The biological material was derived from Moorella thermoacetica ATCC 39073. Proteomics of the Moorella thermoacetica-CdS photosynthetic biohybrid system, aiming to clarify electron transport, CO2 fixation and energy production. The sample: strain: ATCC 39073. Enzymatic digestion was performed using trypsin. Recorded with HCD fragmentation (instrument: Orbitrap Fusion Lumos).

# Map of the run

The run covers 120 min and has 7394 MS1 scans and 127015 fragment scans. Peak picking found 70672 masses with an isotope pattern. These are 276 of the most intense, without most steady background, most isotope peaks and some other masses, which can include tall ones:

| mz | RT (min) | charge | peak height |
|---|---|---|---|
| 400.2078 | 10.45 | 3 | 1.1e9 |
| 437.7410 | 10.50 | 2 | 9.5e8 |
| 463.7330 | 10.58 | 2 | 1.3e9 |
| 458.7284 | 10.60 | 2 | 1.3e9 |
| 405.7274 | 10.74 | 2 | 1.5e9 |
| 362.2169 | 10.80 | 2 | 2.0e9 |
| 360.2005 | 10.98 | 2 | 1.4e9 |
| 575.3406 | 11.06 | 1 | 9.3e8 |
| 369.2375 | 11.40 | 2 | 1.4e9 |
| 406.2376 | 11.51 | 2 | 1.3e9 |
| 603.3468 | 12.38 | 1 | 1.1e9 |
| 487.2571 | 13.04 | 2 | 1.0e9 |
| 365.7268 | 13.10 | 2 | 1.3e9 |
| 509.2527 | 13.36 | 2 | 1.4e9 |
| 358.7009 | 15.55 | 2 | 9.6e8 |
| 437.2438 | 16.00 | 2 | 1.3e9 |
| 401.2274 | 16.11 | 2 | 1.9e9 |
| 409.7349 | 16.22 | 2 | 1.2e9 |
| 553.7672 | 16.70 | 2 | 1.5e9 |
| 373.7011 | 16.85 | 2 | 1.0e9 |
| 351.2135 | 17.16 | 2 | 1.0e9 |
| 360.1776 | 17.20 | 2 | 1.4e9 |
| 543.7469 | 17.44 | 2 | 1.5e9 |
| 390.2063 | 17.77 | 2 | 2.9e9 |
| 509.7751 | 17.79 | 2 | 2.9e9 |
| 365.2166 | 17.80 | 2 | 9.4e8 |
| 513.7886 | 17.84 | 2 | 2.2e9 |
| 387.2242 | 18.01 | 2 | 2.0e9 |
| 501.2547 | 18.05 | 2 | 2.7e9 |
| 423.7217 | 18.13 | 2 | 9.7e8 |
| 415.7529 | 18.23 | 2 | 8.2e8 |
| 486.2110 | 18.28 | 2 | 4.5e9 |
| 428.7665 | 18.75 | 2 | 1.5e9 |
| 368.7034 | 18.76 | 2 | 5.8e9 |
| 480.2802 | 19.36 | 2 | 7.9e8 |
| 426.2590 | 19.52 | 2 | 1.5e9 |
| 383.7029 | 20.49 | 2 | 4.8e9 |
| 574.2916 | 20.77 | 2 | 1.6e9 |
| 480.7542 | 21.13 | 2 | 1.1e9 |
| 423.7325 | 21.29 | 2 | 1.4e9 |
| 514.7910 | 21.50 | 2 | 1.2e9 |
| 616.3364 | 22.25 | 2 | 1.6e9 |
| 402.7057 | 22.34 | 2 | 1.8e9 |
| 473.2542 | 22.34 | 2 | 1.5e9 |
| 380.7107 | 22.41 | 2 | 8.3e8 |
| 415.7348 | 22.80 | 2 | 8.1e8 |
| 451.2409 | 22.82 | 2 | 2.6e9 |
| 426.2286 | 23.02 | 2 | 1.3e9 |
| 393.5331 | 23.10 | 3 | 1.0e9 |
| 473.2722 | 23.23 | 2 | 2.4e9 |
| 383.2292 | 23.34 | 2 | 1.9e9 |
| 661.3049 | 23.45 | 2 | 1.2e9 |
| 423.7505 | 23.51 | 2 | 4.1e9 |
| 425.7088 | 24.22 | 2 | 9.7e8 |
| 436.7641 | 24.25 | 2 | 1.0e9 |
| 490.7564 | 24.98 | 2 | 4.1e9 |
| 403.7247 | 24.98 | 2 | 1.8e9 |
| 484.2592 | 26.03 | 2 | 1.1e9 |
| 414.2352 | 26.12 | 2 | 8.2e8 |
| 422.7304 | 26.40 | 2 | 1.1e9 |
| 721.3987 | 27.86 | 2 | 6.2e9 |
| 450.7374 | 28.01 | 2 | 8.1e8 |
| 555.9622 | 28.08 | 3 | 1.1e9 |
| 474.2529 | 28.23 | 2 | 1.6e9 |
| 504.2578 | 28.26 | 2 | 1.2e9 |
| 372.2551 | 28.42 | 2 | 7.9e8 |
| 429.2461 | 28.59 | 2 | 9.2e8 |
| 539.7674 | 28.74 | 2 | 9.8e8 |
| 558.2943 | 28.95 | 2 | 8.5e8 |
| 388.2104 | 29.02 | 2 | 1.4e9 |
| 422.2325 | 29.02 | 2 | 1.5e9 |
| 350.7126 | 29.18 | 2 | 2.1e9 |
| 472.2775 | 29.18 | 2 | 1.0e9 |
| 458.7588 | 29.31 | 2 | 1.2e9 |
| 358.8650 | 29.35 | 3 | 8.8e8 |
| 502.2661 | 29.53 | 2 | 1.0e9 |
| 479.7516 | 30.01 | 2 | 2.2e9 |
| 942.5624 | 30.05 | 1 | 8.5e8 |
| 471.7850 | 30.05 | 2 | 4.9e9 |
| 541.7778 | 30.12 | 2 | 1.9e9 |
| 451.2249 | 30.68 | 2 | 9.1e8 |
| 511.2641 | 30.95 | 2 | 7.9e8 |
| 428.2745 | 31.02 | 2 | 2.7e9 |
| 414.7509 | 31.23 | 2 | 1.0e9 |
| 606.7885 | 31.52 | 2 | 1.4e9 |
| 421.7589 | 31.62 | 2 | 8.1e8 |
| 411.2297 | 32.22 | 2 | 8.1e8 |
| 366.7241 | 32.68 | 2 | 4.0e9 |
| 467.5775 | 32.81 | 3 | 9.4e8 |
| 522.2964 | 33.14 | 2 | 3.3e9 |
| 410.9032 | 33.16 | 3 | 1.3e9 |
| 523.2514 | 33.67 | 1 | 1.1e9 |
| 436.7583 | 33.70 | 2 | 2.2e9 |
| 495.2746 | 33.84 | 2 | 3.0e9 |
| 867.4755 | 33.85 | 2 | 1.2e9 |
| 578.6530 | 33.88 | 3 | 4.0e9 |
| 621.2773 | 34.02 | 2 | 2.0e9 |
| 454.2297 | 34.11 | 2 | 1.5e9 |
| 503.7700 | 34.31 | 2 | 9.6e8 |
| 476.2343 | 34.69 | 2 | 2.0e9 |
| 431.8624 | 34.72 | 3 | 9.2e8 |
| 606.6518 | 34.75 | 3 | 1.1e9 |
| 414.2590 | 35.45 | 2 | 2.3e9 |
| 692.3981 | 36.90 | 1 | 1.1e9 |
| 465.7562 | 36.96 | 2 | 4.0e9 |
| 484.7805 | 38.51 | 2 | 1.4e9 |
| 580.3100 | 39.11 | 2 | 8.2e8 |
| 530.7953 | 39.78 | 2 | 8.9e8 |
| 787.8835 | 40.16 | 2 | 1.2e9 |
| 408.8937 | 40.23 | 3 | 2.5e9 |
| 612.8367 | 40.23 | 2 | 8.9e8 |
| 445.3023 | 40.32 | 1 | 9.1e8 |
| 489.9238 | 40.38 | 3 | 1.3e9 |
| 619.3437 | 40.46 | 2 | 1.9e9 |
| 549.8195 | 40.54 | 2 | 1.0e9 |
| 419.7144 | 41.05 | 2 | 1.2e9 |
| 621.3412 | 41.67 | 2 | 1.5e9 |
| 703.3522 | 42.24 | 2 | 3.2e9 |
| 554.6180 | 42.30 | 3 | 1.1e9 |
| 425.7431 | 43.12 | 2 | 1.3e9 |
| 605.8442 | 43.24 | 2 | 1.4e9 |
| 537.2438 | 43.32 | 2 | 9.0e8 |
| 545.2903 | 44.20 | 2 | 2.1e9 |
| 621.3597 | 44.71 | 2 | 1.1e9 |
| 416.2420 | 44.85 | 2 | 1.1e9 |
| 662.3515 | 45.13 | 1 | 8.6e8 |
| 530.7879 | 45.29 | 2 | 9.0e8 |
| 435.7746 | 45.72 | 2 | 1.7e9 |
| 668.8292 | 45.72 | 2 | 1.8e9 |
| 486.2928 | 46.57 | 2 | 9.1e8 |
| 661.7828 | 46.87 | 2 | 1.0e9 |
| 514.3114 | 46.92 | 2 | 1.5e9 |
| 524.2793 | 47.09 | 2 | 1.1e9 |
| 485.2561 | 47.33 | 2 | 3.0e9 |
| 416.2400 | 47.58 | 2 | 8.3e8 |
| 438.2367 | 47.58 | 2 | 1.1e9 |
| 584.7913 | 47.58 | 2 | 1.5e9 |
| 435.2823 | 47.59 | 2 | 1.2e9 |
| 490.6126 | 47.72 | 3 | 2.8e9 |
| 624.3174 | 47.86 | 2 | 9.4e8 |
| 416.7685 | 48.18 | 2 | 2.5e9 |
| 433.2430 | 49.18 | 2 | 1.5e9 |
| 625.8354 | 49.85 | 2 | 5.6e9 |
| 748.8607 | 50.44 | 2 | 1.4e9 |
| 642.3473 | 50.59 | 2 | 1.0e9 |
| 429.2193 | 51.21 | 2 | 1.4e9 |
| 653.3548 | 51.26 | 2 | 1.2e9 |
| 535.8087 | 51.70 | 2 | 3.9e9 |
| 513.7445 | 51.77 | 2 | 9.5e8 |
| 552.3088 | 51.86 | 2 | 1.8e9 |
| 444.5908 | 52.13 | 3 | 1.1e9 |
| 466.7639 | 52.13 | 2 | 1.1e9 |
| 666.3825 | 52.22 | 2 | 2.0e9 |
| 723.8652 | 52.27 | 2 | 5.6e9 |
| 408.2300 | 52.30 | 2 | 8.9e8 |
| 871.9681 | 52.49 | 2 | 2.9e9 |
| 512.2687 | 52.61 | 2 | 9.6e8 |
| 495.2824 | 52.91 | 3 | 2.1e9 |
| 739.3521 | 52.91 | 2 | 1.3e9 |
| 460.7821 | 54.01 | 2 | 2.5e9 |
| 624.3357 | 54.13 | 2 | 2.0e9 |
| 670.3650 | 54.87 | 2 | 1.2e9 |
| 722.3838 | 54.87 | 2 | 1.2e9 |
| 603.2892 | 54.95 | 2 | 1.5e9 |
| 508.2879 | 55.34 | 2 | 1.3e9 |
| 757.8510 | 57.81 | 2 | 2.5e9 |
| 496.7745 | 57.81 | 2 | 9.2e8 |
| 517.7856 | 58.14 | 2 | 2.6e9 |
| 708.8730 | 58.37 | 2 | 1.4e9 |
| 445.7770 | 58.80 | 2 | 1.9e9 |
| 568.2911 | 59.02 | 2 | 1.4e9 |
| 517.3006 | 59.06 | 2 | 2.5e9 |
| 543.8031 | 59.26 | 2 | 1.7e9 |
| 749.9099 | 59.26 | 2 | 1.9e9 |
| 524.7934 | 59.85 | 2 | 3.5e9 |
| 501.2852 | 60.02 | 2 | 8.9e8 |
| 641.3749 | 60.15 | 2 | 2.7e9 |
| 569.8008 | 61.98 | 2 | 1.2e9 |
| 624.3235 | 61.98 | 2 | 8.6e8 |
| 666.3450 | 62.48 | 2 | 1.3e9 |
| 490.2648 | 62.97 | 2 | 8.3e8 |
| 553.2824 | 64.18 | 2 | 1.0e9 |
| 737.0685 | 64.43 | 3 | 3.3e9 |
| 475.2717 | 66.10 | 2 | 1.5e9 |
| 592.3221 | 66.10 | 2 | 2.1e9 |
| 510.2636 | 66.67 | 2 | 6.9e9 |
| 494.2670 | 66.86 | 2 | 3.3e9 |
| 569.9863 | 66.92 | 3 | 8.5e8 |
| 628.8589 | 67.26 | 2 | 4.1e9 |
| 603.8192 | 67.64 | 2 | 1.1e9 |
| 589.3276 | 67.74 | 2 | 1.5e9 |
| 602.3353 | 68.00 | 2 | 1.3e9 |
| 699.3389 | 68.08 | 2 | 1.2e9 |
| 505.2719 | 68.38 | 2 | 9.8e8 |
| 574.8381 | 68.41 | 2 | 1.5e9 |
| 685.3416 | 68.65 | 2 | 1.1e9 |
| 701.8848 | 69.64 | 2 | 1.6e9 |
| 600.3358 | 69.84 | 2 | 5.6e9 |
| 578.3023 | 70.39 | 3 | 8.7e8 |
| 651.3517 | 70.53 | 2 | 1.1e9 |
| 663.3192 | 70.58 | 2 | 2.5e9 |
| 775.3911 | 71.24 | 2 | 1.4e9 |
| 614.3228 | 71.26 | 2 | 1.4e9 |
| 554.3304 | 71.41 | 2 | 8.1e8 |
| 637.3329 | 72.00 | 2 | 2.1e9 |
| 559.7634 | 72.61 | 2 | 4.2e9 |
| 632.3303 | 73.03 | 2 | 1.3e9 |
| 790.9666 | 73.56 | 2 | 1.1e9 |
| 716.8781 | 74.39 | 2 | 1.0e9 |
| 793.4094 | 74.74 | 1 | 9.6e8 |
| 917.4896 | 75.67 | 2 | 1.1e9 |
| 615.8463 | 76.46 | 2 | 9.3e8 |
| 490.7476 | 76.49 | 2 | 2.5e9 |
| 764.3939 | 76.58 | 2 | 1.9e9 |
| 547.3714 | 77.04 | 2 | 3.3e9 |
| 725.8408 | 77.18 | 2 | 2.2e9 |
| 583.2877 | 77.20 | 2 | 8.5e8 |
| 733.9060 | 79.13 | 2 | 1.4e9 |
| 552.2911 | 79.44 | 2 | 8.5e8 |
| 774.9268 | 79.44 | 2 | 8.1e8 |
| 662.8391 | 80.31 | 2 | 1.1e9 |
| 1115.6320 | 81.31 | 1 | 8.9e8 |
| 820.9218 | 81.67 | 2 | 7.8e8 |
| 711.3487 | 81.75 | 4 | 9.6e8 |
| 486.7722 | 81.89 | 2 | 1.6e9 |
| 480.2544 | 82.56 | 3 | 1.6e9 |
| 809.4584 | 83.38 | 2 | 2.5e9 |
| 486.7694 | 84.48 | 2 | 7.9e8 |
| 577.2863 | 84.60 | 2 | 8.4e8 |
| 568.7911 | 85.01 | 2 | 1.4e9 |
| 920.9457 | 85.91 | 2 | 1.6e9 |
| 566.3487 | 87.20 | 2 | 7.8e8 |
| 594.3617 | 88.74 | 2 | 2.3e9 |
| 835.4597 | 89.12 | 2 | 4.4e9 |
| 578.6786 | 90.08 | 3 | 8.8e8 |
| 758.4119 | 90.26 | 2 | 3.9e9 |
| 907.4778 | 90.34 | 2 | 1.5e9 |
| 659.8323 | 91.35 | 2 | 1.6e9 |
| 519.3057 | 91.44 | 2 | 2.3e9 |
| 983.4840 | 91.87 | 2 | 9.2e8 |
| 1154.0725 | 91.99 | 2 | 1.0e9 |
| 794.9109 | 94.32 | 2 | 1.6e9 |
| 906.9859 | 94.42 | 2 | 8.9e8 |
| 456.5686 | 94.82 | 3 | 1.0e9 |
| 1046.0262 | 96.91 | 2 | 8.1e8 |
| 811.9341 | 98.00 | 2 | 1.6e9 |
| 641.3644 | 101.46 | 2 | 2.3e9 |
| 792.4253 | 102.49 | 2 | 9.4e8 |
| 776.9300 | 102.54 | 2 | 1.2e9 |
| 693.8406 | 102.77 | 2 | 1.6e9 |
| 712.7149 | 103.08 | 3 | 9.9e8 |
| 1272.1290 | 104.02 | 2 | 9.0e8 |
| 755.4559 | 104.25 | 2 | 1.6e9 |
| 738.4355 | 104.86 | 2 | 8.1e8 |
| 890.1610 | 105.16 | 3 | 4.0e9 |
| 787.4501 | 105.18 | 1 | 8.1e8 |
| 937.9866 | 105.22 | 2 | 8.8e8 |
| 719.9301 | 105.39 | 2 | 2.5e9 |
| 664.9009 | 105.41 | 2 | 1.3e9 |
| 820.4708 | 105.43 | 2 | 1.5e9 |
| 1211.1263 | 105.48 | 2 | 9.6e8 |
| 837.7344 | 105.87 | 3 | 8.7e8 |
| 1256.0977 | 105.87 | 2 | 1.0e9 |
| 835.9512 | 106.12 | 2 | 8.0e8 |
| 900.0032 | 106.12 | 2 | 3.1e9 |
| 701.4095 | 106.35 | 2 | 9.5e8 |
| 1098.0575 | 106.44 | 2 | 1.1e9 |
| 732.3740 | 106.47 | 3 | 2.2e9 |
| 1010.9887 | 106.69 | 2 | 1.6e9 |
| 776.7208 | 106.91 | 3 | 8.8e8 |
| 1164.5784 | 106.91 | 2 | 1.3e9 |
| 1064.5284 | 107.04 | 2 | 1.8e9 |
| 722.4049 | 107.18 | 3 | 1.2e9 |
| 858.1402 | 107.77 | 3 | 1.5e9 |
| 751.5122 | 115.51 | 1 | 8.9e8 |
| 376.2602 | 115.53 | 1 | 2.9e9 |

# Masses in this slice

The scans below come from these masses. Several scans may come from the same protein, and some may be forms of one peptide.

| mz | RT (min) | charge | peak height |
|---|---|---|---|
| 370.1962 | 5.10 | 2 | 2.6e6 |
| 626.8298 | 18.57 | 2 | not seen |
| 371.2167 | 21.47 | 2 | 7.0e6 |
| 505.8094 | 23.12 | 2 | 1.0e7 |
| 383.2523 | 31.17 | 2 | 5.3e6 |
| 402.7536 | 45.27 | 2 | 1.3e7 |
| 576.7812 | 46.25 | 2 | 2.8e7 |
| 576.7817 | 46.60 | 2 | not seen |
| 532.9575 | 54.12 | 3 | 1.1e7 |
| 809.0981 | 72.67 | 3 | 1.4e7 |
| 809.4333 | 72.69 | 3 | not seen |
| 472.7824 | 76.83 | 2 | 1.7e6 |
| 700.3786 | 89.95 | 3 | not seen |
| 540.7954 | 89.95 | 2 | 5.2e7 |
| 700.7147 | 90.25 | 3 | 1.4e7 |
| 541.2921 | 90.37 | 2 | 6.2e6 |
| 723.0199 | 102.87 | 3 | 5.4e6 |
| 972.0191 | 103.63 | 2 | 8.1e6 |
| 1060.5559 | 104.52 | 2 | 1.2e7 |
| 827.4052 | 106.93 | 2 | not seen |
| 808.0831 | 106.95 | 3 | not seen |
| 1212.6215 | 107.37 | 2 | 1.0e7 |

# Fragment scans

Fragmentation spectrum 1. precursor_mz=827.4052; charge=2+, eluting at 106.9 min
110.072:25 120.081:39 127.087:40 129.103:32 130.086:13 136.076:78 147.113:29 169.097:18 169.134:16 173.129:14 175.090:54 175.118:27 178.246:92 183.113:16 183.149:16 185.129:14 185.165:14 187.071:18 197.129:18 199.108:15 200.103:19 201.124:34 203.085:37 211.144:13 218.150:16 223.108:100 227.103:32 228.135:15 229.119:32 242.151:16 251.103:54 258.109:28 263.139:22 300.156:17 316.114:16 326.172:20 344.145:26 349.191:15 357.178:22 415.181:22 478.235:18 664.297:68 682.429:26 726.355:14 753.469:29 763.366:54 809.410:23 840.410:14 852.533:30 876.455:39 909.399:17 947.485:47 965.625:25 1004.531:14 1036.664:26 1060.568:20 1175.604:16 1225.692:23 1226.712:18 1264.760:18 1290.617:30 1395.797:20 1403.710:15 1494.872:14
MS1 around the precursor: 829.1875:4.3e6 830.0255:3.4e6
Rank 1: SYLDDLALVGEEMAK (confidence 0.99)
Protein: Glycolate oxidase iron-sulfur subunit (Moth_2307, Q2RG45)
Labelled peaks: y1-H2O at 129.10, y1-NH3 at 130.09, imm. Y at 136.08, y1 at 147.11, y2-NH3 at 201.12, y2 at 218.15, a2 at 223.11, b2 at 251.10, internal DLA at 300.16, internal GEE at 316.11, internal LDD at 344.15, y3 at 349.19, internal DDLA at 415.18, y4 at 478.24, y6 at 664.30, y7 at 763.37, y8 at 876.46, y9 at 947.49, y10 at 1060.57, y11 at 1175.60, y12 at 1290.62, y13 at 1403.71

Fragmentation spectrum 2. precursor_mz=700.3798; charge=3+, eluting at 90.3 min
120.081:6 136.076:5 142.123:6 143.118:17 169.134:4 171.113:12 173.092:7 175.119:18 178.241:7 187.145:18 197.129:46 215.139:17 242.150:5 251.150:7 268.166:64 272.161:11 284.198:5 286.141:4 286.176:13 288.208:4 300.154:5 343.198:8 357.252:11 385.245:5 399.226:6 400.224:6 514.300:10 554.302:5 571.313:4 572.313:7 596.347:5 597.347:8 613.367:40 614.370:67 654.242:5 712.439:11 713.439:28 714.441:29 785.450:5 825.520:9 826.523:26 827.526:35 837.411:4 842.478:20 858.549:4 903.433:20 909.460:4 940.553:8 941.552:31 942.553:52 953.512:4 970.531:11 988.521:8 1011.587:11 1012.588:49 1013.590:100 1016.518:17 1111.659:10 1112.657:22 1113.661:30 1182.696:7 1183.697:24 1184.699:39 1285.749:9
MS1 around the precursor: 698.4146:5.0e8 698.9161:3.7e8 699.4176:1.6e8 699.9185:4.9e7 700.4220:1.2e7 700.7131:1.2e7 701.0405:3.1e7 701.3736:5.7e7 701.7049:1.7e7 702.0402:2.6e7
Rank 1: REDQAVFGIIQGGTIPELR (confidence 0.90)
Protein: Queuine tRNA-ribosyltransferase (tgt, Q2RHU3)
Labelled peaks: imm. F at 120.08, y1 at 175.12, y2 at 288.21, y3-NH3 at 400.22, y4 at 514.30, y7 at 785.45, y8 at 842.48, b8 at 903.43, y9-NH3 at 953.51, y9 at 970.53, a9 at 988.52, b9 at 1016.52

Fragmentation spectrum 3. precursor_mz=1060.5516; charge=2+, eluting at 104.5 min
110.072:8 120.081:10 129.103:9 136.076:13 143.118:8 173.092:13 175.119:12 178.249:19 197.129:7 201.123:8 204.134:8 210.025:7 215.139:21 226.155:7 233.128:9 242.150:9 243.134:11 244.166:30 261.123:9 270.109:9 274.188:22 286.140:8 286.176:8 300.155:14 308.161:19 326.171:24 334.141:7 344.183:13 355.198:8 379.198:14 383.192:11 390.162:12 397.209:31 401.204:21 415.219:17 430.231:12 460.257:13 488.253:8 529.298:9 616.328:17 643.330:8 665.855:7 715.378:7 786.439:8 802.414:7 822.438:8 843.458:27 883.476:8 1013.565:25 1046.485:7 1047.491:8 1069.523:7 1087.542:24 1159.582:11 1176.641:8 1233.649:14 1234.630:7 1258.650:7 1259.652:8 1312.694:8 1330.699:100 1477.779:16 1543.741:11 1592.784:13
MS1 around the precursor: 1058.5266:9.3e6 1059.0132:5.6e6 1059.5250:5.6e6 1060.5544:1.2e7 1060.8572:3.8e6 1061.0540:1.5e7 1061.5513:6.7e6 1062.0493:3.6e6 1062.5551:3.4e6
Rank 1: EITALDFPGYGIGGLSVGEPK (confidence 0.99)
Protein: Queuine tRNA-ribosyltransferase (tgt, Q2RHU3)
Labelled peaks: imm. F at 120.08, y1-H2O at 129.10, imm. Y at 136.08, internal TA at 173.09, internal LS at 201.12, a2 at 215.14, y2-H2O at 226.16, b2 at 243.13, y2 at 244.17, internal VGE at 286.14, internal ITA at 286.18, internal ALD at 300.16, b3-H2O at 326.17, b3 at 344.18, y3-H2O at 355.20, internal VGEP at 383.19, b4-H2O at 397.21, internal TALD at 401.20, b4 at 415.22, y4 at 430.23, internal PGYGI at 488.25, y5 at 529.30, y6 at 616.33, b6 at 643.33, y14++ at 665.86, y8 at 786.44, y9 at 843.46, y11 at 1013.57, y13 at 1233.65, y14-H2O at 1312.69, y14 at 1330.70, y15 at 1477.78, y16 at 1592.78

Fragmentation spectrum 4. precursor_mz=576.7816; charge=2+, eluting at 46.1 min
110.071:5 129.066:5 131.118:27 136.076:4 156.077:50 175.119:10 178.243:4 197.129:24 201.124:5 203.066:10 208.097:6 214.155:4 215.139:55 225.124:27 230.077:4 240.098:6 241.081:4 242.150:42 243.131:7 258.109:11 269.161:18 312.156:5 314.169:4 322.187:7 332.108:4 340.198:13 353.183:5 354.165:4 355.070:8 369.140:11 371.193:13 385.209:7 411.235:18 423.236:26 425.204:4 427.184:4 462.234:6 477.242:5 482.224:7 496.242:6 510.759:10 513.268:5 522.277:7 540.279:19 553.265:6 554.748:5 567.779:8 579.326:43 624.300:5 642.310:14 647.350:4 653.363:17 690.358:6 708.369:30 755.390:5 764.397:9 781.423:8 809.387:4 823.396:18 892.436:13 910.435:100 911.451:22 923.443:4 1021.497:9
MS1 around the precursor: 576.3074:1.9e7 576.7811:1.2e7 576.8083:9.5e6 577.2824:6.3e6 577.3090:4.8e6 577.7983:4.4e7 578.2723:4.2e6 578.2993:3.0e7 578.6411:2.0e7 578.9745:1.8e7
Rank 1: EISDEGVTFR (confidence 0.99)
Protein: Queuine tRNA-ribosyltransferase (tgt, Q2RHU3)
Labelled peaks: y1 at 175.12, internal IS at 201.12, internal SD at 203.07, a2 at 215.14, b2-H2O at 225.12, b3-H2O at 312.16, y2 at 322.19, internal SDE at 332.11, y3 at 423.24, b4-H2O at 427.18, parent-H2O++ at 567.78, y5 at 579.33, y6-H2O at 690.36, y6 at 708.37, y7 at 823.40, y8 at 910.44
Likely interfering peptide: LQEQLEAAIH (2+), giving y1 at 156.08, b2 at 242.15, y2 at 269.16, y3 at 340.20, b3 at 371.19, y4 at 411.24, y5 at 540.28, y6 at 653.36, y7 at 781.42

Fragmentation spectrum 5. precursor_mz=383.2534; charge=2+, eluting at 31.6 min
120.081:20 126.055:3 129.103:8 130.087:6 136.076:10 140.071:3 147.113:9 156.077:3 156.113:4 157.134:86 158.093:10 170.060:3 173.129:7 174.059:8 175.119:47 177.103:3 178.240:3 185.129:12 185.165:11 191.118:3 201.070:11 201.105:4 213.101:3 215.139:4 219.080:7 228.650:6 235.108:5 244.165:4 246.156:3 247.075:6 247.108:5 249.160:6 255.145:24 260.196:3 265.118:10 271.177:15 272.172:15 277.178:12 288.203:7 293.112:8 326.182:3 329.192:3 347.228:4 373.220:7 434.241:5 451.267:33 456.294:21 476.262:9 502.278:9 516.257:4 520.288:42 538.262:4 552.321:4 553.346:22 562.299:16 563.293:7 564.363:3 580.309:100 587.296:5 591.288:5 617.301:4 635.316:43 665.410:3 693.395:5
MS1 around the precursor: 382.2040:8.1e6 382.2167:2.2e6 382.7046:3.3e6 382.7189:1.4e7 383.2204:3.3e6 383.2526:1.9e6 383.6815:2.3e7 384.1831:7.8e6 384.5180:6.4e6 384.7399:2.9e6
Rank 1: VLPPLAR (confidence 0.40)
Protein: Glycolate oxidase iron-sulfur subunit (Moth_2307, Q2RG45), if the peptide is right
Labelled peaks: y1-NH3 at 158.09, y1 at 175.12, a2 at 185.17, y4++ at 228.65, y2 at 246.16, y5++ at 277.18, y4 at 456.29, y5 at 553.35

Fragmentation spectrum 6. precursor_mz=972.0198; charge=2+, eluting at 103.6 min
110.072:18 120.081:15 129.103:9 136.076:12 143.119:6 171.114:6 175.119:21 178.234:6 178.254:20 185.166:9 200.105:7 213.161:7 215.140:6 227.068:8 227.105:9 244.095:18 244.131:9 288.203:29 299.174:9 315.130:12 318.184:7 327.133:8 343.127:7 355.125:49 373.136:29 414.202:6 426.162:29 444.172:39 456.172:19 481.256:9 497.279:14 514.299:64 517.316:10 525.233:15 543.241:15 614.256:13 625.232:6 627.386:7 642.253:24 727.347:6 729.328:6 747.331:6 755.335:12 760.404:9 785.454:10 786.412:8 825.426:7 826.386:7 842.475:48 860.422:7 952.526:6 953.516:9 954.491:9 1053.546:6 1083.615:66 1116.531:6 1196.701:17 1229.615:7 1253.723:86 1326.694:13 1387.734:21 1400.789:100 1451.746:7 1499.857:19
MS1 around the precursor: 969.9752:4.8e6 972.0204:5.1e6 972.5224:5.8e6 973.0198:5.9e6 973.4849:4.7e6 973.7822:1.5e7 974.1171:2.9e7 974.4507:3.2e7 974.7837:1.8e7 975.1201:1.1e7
Compared with scan 2, this peptide measures about 156.09 Da lighter. Shared peaks include that scan's y1, y2, y4, y7 and y8. Shifted by that mass: that scan's b8 to 747.33 (b7 here), b9 to 860.42 (b8 here).
Rank 1: EDQAVFGIIQGGTIPELR (confidence 0.99)
Protein: Queuine tRNA-ribosyltransferase (tgt, Q2RHU3)
Labelled peaks: imm. F at 120.08, internal AV-CO at 143.12, internal AV at 171.11, y1 at 175.12, internal QA at 200.11, internal TI at 215.14, b2-H2O at 227.07, internal PE at 227.11, internal DQ at 244.10, y2 at 288.20, internal QAV at 299.17, internal DQA at 315.13, internal AVF at 318.18, b3-H2O at 355.13, b3 at 373.14, internal DQAV at 414.20, b4-H2O at 426.16, b4 at 444.17, y4 at 514.30, b5-H2O at 525.23, b5 at 543.24, y5 at 627.39, b7-H2O at 729.33, b7 at 747.33, y7 at 785.45, y8 at 842.48, b8 at 860.42, y9-H2O at 952.53, y10 at 1083.62, y11 at 1196.70, y12 at 1253.72, y13 at 1400.79, y14 at 1499.86

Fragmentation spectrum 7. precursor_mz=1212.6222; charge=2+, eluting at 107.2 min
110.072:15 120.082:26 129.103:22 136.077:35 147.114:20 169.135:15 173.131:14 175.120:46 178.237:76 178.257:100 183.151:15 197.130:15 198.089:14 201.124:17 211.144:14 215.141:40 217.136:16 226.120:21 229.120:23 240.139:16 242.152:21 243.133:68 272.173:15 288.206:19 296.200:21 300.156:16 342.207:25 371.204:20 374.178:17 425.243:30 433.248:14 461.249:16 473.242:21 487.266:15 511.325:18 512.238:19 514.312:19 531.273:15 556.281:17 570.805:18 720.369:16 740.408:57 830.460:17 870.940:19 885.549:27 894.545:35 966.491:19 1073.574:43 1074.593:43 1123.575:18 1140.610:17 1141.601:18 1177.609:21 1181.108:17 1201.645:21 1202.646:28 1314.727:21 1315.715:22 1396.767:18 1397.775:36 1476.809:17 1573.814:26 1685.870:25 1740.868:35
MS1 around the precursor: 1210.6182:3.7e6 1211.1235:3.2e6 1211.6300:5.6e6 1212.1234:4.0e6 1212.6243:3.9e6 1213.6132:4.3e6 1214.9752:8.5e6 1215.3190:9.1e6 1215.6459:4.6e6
Rank 1: ELMYSILEELQGYLPENKPR via the M+2 peak (confidence 0.98)
Protein: Queuine tRNA-ribosyltransferase (tgt, Q2RHU3)
Labelled peaks: imm. Y at 136.08, y1 at 175.12, a2 at 215.14, b2 at 243.13, y2 at 272.17, b3 at 374.18, y4 at 514.31, y6 at 740.41, y9 at 1073.57, y10 at 1201.65, y10 13C at 1202.65, y11 at 1314.73, y14 at 1685.87

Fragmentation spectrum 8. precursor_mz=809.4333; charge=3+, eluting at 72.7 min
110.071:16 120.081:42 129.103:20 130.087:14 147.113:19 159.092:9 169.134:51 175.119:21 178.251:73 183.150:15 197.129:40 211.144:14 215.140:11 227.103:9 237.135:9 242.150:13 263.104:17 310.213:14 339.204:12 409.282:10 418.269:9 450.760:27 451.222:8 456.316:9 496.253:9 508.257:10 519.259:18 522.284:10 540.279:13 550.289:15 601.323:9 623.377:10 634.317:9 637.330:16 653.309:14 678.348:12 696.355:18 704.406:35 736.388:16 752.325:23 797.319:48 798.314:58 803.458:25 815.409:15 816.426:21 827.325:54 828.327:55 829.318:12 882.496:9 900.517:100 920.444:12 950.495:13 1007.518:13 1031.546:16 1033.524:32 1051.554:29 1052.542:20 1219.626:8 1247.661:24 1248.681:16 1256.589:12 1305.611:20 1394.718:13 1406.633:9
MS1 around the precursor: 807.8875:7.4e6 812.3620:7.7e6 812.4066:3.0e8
Rank 1: LTTPHGTIETPVFMPVGTQATVK via the M+1 peak (confidence 0.99)
Protein: Queuine tRNA-ribosyltransferase (tgt, Q2RHU3)
Labelled peaks: imm. H at 110.07, imm. F at 120.08, y1-H2O at 129.10, y1-NH3 at 130.09, y1 at 147.11, b2-H2O at 197.13, b2 at 215.14, y4 at 418.27, y9++ at 450.76, b5 at 550.29, y7 at 704.41, y8 at 803.46, y9-H2O at 882.50, y9 at 900.52, b9 at 950.50, y10 at 1031.55, b10-H2O at 1033.52, b10 at 1051.55, b12 at 1247.66, b13 at 1394.72

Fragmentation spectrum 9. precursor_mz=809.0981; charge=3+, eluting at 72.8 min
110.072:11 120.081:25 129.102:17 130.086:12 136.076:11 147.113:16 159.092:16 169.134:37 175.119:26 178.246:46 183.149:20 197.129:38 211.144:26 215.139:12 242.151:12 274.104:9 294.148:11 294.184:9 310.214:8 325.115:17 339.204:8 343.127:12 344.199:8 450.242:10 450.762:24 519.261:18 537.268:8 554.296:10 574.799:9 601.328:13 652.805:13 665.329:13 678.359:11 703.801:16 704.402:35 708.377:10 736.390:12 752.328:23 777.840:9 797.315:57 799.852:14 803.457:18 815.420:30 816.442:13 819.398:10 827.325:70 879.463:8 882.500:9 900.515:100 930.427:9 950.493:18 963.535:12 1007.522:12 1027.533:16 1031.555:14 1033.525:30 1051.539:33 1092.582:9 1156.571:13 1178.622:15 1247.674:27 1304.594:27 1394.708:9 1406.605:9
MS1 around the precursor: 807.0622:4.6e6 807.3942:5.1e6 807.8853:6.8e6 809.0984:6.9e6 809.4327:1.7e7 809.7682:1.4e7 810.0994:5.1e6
Rank 1: LTTPHGTIETPVFMPVGTQATVK (confidence 0.99)
Protein: Queuine tRNA-ribosyltransferase (tgt, Q2RHU3)
Labelled peaks: imm. H at 110.07, imm. F at 120.08, y1-H2O at 129.10, y1-NH3 at 130.09, y1 at 147.11, b2-H2O at 197.13, b2 at 215.14, internal PVF at 344.20, y9++ at 450.76, internal PVGTQA at 554.30, b11++ at 574.80, y7 at 704.40, b7 at 708.38, y8 at 803.46, y9-H2O at 882.50, y9 at 900.52, b9 at 950.49, y10 at 1031.56, b10-H2O at 1033.53, b10 at 1051.54, y11 at 1178.62, b12 at 1247.67

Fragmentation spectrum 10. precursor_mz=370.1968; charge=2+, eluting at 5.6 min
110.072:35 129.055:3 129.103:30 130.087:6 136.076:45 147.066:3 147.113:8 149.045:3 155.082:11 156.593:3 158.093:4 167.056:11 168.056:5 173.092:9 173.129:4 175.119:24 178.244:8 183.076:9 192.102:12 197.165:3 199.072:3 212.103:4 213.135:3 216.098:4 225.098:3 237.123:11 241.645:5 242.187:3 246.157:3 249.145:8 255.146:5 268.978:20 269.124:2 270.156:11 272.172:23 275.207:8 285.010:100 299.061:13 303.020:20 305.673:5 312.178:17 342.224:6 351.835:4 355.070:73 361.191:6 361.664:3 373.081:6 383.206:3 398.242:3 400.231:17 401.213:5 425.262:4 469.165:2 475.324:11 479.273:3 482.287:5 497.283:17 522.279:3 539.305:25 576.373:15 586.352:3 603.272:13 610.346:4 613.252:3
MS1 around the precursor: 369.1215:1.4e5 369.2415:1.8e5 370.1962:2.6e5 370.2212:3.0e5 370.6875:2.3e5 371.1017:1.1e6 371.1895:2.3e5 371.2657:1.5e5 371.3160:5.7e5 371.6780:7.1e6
Rank 1: EAGGLHR (confidence 0.99)
Protein: Queuine tRNA-ribosyltransferase (tgt, Q2RHU3)
Labelled peaks: imm. H at 110.07, y1-NH3 at 158.09, a2 at 173.09, y1 at 175.12, b2-H2O at 183.08, y4++ at 241.65, y5++ at 270.16, y6++ at 305.67, y2 at 312.18, parent-H2O++ at 361.19, y3 at 425.26, y4 at 482.29, y5-NH3 at 522.28, y5 at 539.31, y6 at 610.35

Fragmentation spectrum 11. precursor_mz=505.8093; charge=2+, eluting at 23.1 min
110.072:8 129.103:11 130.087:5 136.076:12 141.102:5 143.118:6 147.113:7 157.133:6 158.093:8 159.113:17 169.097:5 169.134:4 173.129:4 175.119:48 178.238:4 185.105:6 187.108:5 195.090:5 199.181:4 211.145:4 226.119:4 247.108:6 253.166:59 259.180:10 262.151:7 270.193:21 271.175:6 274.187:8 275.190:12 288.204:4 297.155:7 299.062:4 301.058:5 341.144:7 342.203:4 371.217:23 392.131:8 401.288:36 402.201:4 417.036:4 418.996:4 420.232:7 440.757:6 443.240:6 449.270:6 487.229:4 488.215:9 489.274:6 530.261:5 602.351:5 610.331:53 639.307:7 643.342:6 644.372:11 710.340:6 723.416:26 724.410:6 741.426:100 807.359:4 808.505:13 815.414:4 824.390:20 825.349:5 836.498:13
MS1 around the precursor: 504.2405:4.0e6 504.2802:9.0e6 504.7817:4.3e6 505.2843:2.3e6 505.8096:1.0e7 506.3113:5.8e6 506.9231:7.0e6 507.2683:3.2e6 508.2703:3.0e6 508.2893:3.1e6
Rank 1: LRPGADIIR (confidence 0.99)
Protein: Queuine tRNA-ribosyltransferase (tgt, Q2RHU3)
Labelled peaks: y1-NH3 at 158.09, y1 at 175.12, internal PGA at 226.12, b2-NH3 at 253.17, b2 at 270.19, y2-NH3 at 271.18, y2 at 288.20, b6-NH3++ at 297.16, internal PGAD at 341.14, internal DII at 342.20, y7++ at 371.22, y3 at 401.29, y8-NH3++ at 440.76, y8++ at 449.27, b6 at 610.33, y6 at 644.37, b7 at 723.42, y7 at 741.43, a8 at 808.51, b8 at 836.50

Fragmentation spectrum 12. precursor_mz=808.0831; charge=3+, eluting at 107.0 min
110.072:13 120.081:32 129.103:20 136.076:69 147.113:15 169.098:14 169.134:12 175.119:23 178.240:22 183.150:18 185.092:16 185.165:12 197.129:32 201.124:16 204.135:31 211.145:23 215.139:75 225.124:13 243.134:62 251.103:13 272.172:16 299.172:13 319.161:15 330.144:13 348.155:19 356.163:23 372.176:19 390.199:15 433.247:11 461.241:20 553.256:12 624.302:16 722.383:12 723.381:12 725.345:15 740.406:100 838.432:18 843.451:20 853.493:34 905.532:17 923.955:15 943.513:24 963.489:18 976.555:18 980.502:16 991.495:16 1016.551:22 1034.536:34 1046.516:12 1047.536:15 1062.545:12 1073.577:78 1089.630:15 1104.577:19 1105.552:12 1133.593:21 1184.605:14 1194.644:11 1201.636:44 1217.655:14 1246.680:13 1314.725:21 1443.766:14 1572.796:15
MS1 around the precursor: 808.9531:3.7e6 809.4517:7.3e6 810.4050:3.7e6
Rank 1: ELMYSILEELQGYLPENKPR (confidence 0.99)
Protein: Queuine tRNA-ribosyltransferase (tgt, Q2RHU3)
Labelled peaks: imm. Y at 136.08, y1 at 175.12, internal LP-CO at 183.15, internal SI at 201.12, internal LP at 211.15, a2 at 215.14, b2-H2O at 225.12, b2 at 243.13, internal YS at 251.10, y2 at 272.17, internal LQG at 299.17, b3-H2O at 356.16, internal LEE at 372.18, y12++ at 722.38, y6-NH3 at 723.38, y6 at 740.41, y14++ at 843.45, y7 at 853.49, y16++ at 943.51, y8 at 1016.55, y9 at 1073.58, y10-NH3 at 1184.61, y10 at 1201.64, y11 at 1314.73, y12 at 1443.77, y13 at 1572.80

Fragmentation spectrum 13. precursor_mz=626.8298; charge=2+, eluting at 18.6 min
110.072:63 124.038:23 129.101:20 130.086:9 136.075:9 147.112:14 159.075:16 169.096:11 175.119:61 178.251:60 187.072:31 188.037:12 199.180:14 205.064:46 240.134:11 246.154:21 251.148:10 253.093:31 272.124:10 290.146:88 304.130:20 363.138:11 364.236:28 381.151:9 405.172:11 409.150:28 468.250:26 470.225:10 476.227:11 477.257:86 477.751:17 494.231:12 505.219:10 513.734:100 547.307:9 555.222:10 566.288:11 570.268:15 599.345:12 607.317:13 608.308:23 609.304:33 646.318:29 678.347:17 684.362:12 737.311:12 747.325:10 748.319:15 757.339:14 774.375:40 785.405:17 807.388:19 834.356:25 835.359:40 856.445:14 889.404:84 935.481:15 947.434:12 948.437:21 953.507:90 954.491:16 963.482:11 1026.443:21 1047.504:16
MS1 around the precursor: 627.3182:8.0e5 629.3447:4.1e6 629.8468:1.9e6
Rank 1: GEIPATHSLAEK (confidence 0.99)
Protein: Glycolate oxidase iron-sulfur subunit (Moth_2307, Q2RG45)
Labelled peaks: imm. H at 110.07, y1-H2O at 129.10, y1-NH3 at 130.09, y1 at 147.11, a2 at 159.08, b2 at 187.07, b5 at 468.25, y9++ at 477.26, internal PATHS at 494.23, y5 at 547.31, internal PATHSL at 607.32, y6 at 684.36, y7 at 785.41, y8 at 856.45, y9-H2O at 935.48, y9 at 953.51
Likely interfering peptide: GM[Oxidation]VISGTSPDDR (2+), giving y1 at 175.12, b2 at 205.06, y2 at 290.15, b3 at 304.13, y3 at 405.17, y7 at 747.33, y8 at 834.36, y9 at 947.43

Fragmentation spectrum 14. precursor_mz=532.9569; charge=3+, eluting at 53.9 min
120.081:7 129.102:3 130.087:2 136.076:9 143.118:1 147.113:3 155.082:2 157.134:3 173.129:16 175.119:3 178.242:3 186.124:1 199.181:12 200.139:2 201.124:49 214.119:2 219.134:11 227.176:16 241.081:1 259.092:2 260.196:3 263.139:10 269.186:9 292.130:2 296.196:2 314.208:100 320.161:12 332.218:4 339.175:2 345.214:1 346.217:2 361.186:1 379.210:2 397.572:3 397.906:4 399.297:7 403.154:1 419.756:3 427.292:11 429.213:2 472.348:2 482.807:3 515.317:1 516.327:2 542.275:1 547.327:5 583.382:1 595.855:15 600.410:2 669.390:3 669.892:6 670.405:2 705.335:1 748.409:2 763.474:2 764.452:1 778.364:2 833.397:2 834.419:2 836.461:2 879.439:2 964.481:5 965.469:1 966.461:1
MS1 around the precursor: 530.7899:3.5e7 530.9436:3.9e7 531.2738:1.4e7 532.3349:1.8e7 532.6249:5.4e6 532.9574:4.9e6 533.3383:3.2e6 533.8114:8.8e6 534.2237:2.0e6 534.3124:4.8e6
Rank 1: LQHYYQYQVILK via the M+1 peak (confidence 0.90)
Labelled peaks: y1-H2O at 129.10, y1-NH3 at 130.09, imm. Y at 136.08, y1 at 147.11, y2 at 260.20, b3 at 379.21, y4 at 472.35, b4 at 542.28, y5-NH3 at 583.38, y5 at 600.41, b5 at 705.34, y6 at 763.47, b6 at 833.40

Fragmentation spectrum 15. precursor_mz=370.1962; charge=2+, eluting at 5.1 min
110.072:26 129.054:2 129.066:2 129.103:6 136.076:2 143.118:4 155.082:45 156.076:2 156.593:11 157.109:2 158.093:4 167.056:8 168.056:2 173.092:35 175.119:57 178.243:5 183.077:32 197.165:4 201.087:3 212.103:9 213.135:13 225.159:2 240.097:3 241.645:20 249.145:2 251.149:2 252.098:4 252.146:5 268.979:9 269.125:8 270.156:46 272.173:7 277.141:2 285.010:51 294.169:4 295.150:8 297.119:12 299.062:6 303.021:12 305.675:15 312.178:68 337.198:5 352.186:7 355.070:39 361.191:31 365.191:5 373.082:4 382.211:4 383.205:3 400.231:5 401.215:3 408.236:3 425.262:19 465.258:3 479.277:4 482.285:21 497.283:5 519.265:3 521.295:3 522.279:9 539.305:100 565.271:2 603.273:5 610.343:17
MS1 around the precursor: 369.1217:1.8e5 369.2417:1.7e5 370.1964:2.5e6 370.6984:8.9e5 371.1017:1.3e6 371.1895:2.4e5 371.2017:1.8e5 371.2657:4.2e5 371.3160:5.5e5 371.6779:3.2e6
Same precursor as scan 10 and at about the same time. Recurring here: that scan's y2, y3, y4, y4++, y5, y5++, y6 and y6++.
Rank 1: EAGGLHR (confidence 0.99)
Protein: Queuine tRNA-ribosyltransferase (tgt, Q2RHU3)
Labelled peaks: imm. H at 110.07, internal AG at 129.07, y1-H2O at 157.11, y1-NH3 at 158.09, a2 at 173.09, y1 at 175.12, b2-H2O at 183.08, b2 at 201.09, b3-H2O at 240.10, y4++ at 241.65, internal LH at 251.15, y5++ at 270.16, y2-H2O at 294.17, y2-NH3 at 295.15, b4-H2O at 297.12, y6++ at 305.68, y2 at 312.18, parent-H2O++ at 361.19, internal GGLH at 365.19, y3-NH3 at 408.24, y3 at 425.26, y4-NH3 at 465.26, y4 at 482.29, y5-NH3 at 522.28, y5 at 539.31, b6 at 565.27, y6 at 610.34

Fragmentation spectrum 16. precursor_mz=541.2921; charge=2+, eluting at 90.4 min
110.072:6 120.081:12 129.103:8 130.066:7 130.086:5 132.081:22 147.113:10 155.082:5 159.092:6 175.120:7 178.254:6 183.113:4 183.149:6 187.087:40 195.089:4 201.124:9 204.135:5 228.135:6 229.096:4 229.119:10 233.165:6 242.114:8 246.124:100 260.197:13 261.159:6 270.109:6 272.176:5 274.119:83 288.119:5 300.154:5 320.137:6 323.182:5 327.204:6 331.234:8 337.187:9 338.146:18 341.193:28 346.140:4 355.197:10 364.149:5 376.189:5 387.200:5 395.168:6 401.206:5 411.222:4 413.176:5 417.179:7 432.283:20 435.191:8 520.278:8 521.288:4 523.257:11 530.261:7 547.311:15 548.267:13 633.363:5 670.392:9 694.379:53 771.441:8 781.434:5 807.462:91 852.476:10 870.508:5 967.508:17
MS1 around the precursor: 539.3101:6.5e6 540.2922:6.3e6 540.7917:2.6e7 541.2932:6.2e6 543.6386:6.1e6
Rank 1: SWLFDTALK via the M+1 peak (confidence 0.99)
Protein: Glycolate oxidase iron-sulfur subunit (Moth_2307, Q2RG45)
Labelled peaks: imm. F at 120.08, y1-H2O at 129.10, y1-NH3 at 130.09, y1 at 147.11, imm. W at 159.09, internal LF-CO at 233.17, a2 at 246.12, y2 at 260.20, internal LF at 261.16, internal DTA-H2O at 270.11, b2 at 274.12, internal DTA at 288.12, y3 at 331.23, internal FDT-H2O at 346.14, internal FDT at 364.15, internal LFD at 376.19, b3 at 387.20, internal DTAL at 401.21, y4 at 432.28, internal FDTA at 435.19, y5 at 547.31, y6 at 694.38, y7 at 807.46

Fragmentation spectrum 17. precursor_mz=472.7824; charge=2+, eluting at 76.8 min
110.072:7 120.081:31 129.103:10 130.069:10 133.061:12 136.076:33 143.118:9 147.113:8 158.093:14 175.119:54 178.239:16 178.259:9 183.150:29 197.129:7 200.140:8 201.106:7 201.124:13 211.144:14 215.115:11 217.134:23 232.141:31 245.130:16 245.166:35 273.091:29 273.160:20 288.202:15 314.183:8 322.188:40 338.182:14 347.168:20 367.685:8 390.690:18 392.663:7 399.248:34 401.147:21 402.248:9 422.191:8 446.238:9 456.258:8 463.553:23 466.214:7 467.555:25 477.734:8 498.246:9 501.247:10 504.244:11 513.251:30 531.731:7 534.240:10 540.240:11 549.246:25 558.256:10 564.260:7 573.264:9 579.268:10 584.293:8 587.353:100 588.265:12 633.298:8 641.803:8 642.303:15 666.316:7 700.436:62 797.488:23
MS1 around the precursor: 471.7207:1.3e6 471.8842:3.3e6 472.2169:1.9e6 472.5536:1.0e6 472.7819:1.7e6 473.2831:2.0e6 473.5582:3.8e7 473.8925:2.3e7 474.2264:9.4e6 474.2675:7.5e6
Rank 1: FPIGLELR (confidence 0.99)
Protein: Glycolate oxidase iron-sulfur subunit (Moth_2307, Q2RG45)
Labelled peaks: imm. F at 120.08, y1-NH3 at 158.09, y1 at 175.12, a2 at 217.13, b2 at 245.13, y2 at 288.20, y7++ at 399.25, y5 at 587.35, y6 at 700.44, y7 at 797.49

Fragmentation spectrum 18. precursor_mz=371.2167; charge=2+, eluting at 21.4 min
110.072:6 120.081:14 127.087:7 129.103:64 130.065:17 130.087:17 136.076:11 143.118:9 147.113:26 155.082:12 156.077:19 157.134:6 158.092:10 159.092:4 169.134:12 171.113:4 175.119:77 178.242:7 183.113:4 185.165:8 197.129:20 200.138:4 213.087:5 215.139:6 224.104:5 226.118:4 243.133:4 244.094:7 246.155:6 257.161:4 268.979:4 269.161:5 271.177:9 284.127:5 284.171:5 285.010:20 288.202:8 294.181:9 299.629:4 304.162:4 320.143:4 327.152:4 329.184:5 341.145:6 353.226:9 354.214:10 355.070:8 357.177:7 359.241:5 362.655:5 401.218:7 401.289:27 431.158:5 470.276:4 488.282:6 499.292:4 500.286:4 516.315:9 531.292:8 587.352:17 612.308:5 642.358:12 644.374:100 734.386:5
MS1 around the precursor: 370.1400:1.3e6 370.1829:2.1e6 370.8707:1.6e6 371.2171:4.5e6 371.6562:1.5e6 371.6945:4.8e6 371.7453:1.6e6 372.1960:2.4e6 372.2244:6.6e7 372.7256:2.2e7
Relative to scan 11, the neutral mass is about 269.19 Da lighter. Shared peaks include that scan's y1, y2, y3 and y6. Shifted by that mass: that scan's b6 to 341.15 (b4 here).
Rank 1: PGADIIR (confidence 0.99)
Protein: Queuine tRNA-ribosyltransferase (tgt, Q2RHU3)
Labelled peaks: a2 at 127.09, b2 at 155.08, y1-NH3 at 158.09, y1 at 175.12, b3 at 226.12, internal GAD at 244.09, y2-NH3 at 271.18, y2 at 288.20, y5++ at 294.18, b4 at 341.15, internal GADI at 357.18, y3 at 401.29, y4-NH3 at 499.29, y4 at 516.32, y5 at 587.35, y6 at 644.37

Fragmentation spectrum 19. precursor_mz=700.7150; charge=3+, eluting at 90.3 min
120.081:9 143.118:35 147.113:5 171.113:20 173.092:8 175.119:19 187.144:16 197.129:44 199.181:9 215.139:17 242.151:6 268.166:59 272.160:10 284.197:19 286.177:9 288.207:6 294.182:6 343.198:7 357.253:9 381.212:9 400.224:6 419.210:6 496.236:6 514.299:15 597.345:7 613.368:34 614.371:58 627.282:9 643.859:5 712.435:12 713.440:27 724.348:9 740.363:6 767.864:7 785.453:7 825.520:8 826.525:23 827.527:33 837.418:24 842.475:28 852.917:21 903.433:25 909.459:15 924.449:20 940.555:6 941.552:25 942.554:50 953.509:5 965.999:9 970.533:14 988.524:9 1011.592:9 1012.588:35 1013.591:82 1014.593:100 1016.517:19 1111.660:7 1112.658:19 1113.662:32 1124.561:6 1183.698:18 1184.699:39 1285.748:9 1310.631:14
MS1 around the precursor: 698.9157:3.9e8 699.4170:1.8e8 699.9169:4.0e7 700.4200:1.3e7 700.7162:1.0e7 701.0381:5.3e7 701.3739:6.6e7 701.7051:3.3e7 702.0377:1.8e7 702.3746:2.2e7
Rank 1: REDQAVFGIIQGGTIPELR via the M+1 peak (confidence 0.90)
Protein: Queuine tRNA-ribosyltransferase (tgt, Q2RHU3)
Labelled peaks: imm. F at 120.08, y1 at 175.12, y2 at 288.21, y3-NH3 at 400.22, y4 at 514.30, y7 at 785.45, y8 at 842.48, b8 at 903.43, y9-NH3 at 953.51, y9 at 970.53, a9 at 988.52, b9 at 1016.52

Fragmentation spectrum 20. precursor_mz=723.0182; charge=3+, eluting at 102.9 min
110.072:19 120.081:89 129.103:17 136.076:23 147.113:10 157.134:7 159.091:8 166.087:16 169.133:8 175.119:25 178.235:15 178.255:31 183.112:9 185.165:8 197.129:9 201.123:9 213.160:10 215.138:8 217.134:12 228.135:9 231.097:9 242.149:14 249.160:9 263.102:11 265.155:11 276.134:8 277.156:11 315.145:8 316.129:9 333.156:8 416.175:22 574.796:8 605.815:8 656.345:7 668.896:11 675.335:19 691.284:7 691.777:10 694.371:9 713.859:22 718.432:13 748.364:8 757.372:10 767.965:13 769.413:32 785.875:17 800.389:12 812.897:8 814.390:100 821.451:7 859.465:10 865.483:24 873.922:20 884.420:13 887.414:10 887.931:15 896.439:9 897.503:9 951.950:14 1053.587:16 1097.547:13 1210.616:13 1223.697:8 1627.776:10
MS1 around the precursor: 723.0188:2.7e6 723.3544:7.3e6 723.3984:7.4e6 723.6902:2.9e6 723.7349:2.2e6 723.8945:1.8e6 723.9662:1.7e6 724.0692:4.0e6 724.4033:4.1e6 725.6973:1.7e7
Rank 1: FMHWERPILTDSGGFQVF (confidence 0.99)
Protein: Queuine tRNA-ribosyltransferase (tgt, Q2RHU3)
Labelled peaks: imm. H at 110.07, imm. F at 120.08, imm. W at 159.09, y1 at 166.09, internal LT-H2O at 197.13, internal LT at 215.14, internal QV at 228.14, y2 at 265.16, internal FQ at 276.13, internal WE at 316.13, internal GFQ at 333.16, b3 at 416.18, b9++ at 605.82, b10++ at 656.35, b11++ at 713.86, b12-H2O++ at 748.36, b12++ at 757.37, b13++ at 785.88, b14++ at 814.39, b6 at 887.41, b15++ at 887.93, b16++ at 951.95, b8 at 1097.55, b9 at 1210.62, b14 at 1627.78

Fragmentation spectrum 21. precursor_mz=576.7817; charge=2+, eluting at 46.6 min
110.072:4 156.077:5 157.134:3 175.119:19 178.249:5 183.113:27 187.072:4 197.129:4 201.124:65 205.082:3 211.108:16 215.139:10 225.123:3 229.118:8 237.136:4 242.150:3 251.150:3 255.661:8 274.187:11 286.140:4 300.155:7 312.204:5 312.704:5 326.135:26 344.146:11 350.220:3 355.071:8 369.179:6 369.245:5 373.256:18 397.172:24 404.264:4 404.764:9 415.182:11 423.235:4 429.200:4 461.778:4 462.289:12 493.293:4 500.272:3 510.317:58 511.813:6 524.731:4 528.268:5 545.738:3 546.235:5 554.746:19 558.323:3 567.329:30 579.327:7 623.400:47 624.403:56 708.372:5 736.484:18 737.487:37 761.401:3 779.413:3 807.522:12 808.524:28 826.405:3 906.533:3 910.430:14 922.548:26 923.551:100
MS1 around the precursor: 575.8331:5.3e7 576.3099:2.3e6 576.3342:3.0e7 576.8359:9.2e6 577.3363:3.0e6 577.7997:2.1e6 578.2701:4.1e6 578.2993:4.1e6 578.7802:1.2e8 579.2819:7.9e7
The same precursor as scan 4 and at about the same time. The peaks in common include that scan's y1, y3, y5, y6 and y8.
Rank 1: EISDEGVTFR (confidence 0.90)
Protein: Queuine tRNA-ribosyltransferase (tgt, Q2RHU3)
Labelled peaks: y1 at 175.12, a2 at 215.14, b2-H2O at 225.12, y3 at 423.24, y5 at 579.33, y6 at 708.37, y8 at 910.43
Likely interfering peptide: EVDALIHVVR (2+), giving b2 at 229.12, y2 at 274.19, b3 at 344.15, y3 at 373.26, b4 at 415.18, y4 at 510.32, b5 at 528.27, y5 at 623.40, y6 at 736.48, y7 at 807.52, y8 at 922.55

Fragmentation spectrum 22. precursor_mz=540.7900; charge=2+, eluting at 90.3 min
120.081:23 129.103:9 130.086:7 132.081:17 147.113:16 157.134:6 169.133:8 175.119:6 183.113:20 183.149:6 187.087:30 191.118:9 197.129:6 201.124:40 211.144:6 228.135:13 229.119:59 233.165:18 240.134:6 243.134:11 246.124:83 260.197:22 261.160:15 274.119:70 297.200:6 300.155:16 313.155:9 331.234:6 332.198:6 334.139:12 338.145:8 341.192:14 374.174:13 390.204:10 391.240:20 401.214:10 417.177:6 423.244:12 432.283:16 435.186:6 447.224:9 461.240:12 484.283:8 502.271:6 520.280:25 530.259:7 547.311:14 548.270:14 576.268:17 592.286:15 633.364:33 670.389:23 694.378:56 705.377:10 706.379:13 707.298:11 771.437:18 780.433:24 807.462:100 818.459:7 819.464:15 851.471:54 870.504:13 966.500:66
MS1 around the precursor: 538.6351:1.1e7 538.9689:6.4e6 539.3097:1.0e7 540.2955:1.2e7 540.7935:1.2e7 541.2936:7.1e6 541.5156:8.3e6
Rank 1: SWLFDTALK (confidence 0.99)
Protein: Glycolate oxidase iron-sulfur subunit (Moth_2307, Q2RG45)
Labelled peaks: imm. F at 120.08, y1-H2O at 129.10, y1-NH3 at 130.09, y1 at 147.11, a2 at 246.12, y2 at 260.20, b2 at 274.12, y3 at 331.23, y4 at 432.28, internal FDTA at 435.19, y5 at 547.31, y6 at 694.38, y7 at 807.46
Likely interfering peptide: IDAFLEMIK (2+), giving b2 at 229.12, b3 at 300.16, y3 at 391.24, b4 at 447.22, y4 at 520.28, y5 at 633.36, y6 at 780.43, y7 at 851.47, y8 at 966.50

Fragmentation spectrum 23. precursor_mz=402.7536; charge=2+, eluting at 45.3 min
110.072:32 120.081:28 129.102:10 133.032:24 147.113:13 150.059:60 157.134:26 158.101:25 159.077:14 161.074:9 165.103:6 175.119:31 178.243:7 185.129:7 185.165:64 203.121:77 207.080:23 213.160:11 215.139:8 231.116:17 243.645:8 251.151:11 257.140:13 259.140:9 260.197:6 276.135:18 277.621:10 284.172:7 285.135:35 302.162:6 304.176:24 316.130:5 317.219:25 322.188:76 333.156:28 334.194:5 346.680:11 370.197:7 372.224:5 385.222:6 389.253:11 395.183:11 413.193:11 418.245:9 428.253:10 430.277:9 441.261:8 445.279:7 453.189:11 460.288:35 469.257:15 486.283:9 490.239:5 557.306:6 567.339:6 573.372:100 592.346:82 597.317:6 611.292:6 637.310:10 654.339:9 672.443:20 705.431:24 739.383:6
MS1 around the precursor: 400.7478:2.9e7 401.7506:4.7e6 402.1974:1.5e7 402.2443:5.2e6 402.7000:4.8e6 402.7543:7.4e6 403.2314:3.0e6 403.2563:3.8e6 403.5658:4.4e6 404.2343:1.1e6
Rank 1: VIFQGLK (confidence 0.99)
Protein: Glycolate oxidase iron-sulfur subunit (Moth_2307, Q2RG45)
Labelled peaks: imm. F at 120.08, y1-H2O at 129.10, y1 at 147.11, a2 at 185.17, b2 at 213.16, y2 at 260.20, y3 at 317.22, internal FQG at 333.16, y4-NH3 at 428.25, y4 at 445.28, y5 at 592.35, y6 at 705.43
Likely interfering peptide: MVLALTR (2+), giving y1 at 175.12, b2 at 231.12, y3 at 389.25, y4 at 460.29, y5 at 573.37, y6 at 672.44

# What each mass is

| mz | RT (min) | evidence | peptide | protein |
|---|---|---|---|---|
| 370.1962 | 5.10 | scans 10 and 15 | EAGGLHR | tgt |
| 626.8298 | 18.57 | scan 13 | GEIPATHSLAEK | Glycolate oxidase iron-sulfur subunit (Q2RG45) |
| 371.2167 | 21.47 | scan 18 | PGADIIR | tgt |
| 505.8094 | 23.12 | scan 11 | LRPGADIIR | tgt |
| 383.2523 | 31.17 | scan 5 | VLPPLAR (only a guess) | Glycolate oxidase iron-sulfur subunit (Q2RG45), if the peptide is right |
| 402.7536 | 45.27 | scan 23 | VIFQGLK | Glycolate oxidase iron-sulfur subunit (Q2RG45) |
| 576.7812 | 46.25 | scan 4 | EISDEGVTFR | tgt |
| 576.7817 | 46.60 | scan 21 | EISDEGVTFR | tgt |
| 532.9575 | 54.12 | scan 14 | LQHYYQYQVILK via the M+1 peak | - |
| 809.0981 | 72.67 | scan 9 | LTTPHGTIETPVFMPVGTQATVK | tgt |
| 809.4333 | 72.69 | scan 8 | LTTPHGTIETPVFMPVGTQATVK via the M+1 peak | tgt |
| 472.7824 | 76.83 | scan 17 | FPIGLELR | Glycolate oxidase iron-sulfur subunit (Q2RG45) |
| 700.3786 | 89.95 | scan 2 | REDQAVFGIIQGGTIPELR | tgt |
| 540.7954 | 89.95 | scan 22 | SWLFDTALK | Glycolate oxidase iron-sulfur subunit (Q2RG45) |
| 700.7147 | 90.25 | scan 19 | REDQAVFGIIQGGTIPELR via the M+1 peak | tgt |
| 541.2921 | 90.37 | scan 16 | SWLFDTALK via the M+1 peak | Glycolate oxidase iron-sulfur subunit (Q2RG45) |
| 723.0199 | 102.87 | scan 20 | FMHWERPILTDSGGFQVF | tgt |
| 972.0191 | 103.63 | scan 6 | EDQAVFGIIQGGTIPELR | tgt |
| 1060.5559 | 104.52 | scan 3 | EITALDFPGYGIGGLSVGEPK | tgt |
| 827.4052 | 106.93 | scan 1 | SYLDDLALVGEEMAK | Glycolate oxidase iron-sulfur subunit (Q2RG45) |
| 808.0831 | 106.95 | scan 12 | ELMYSILEELQGYLPENKPR | tgt |
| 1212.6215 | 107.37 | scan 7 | ELMYSILEELQGYLPENKPR via the M+2 peak | tgt |

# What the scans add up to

- Scans 1, 13, 16, 17, 22 and 23: 5 peptides of Glycolate oxidase iron-sulfur subunit (Moth_2307, Q2RG45). These scans cover residues 2-16, 53-64, 107-113, 115-123 and 146-153 of its 423 residues. Scan 5 may belong here too.
- Scans 2, 3, 4, 6, 7, 8, 9, 10, 11, 12, 15, 18, 19, 20 and 21: 10 peptides of Queuine tRNA-ribosyltransferase (tgt, Q2RHU3). These scans cover residues 22-44, 68-101, 108-117, 180-198 and 204-244 of its 373 residues.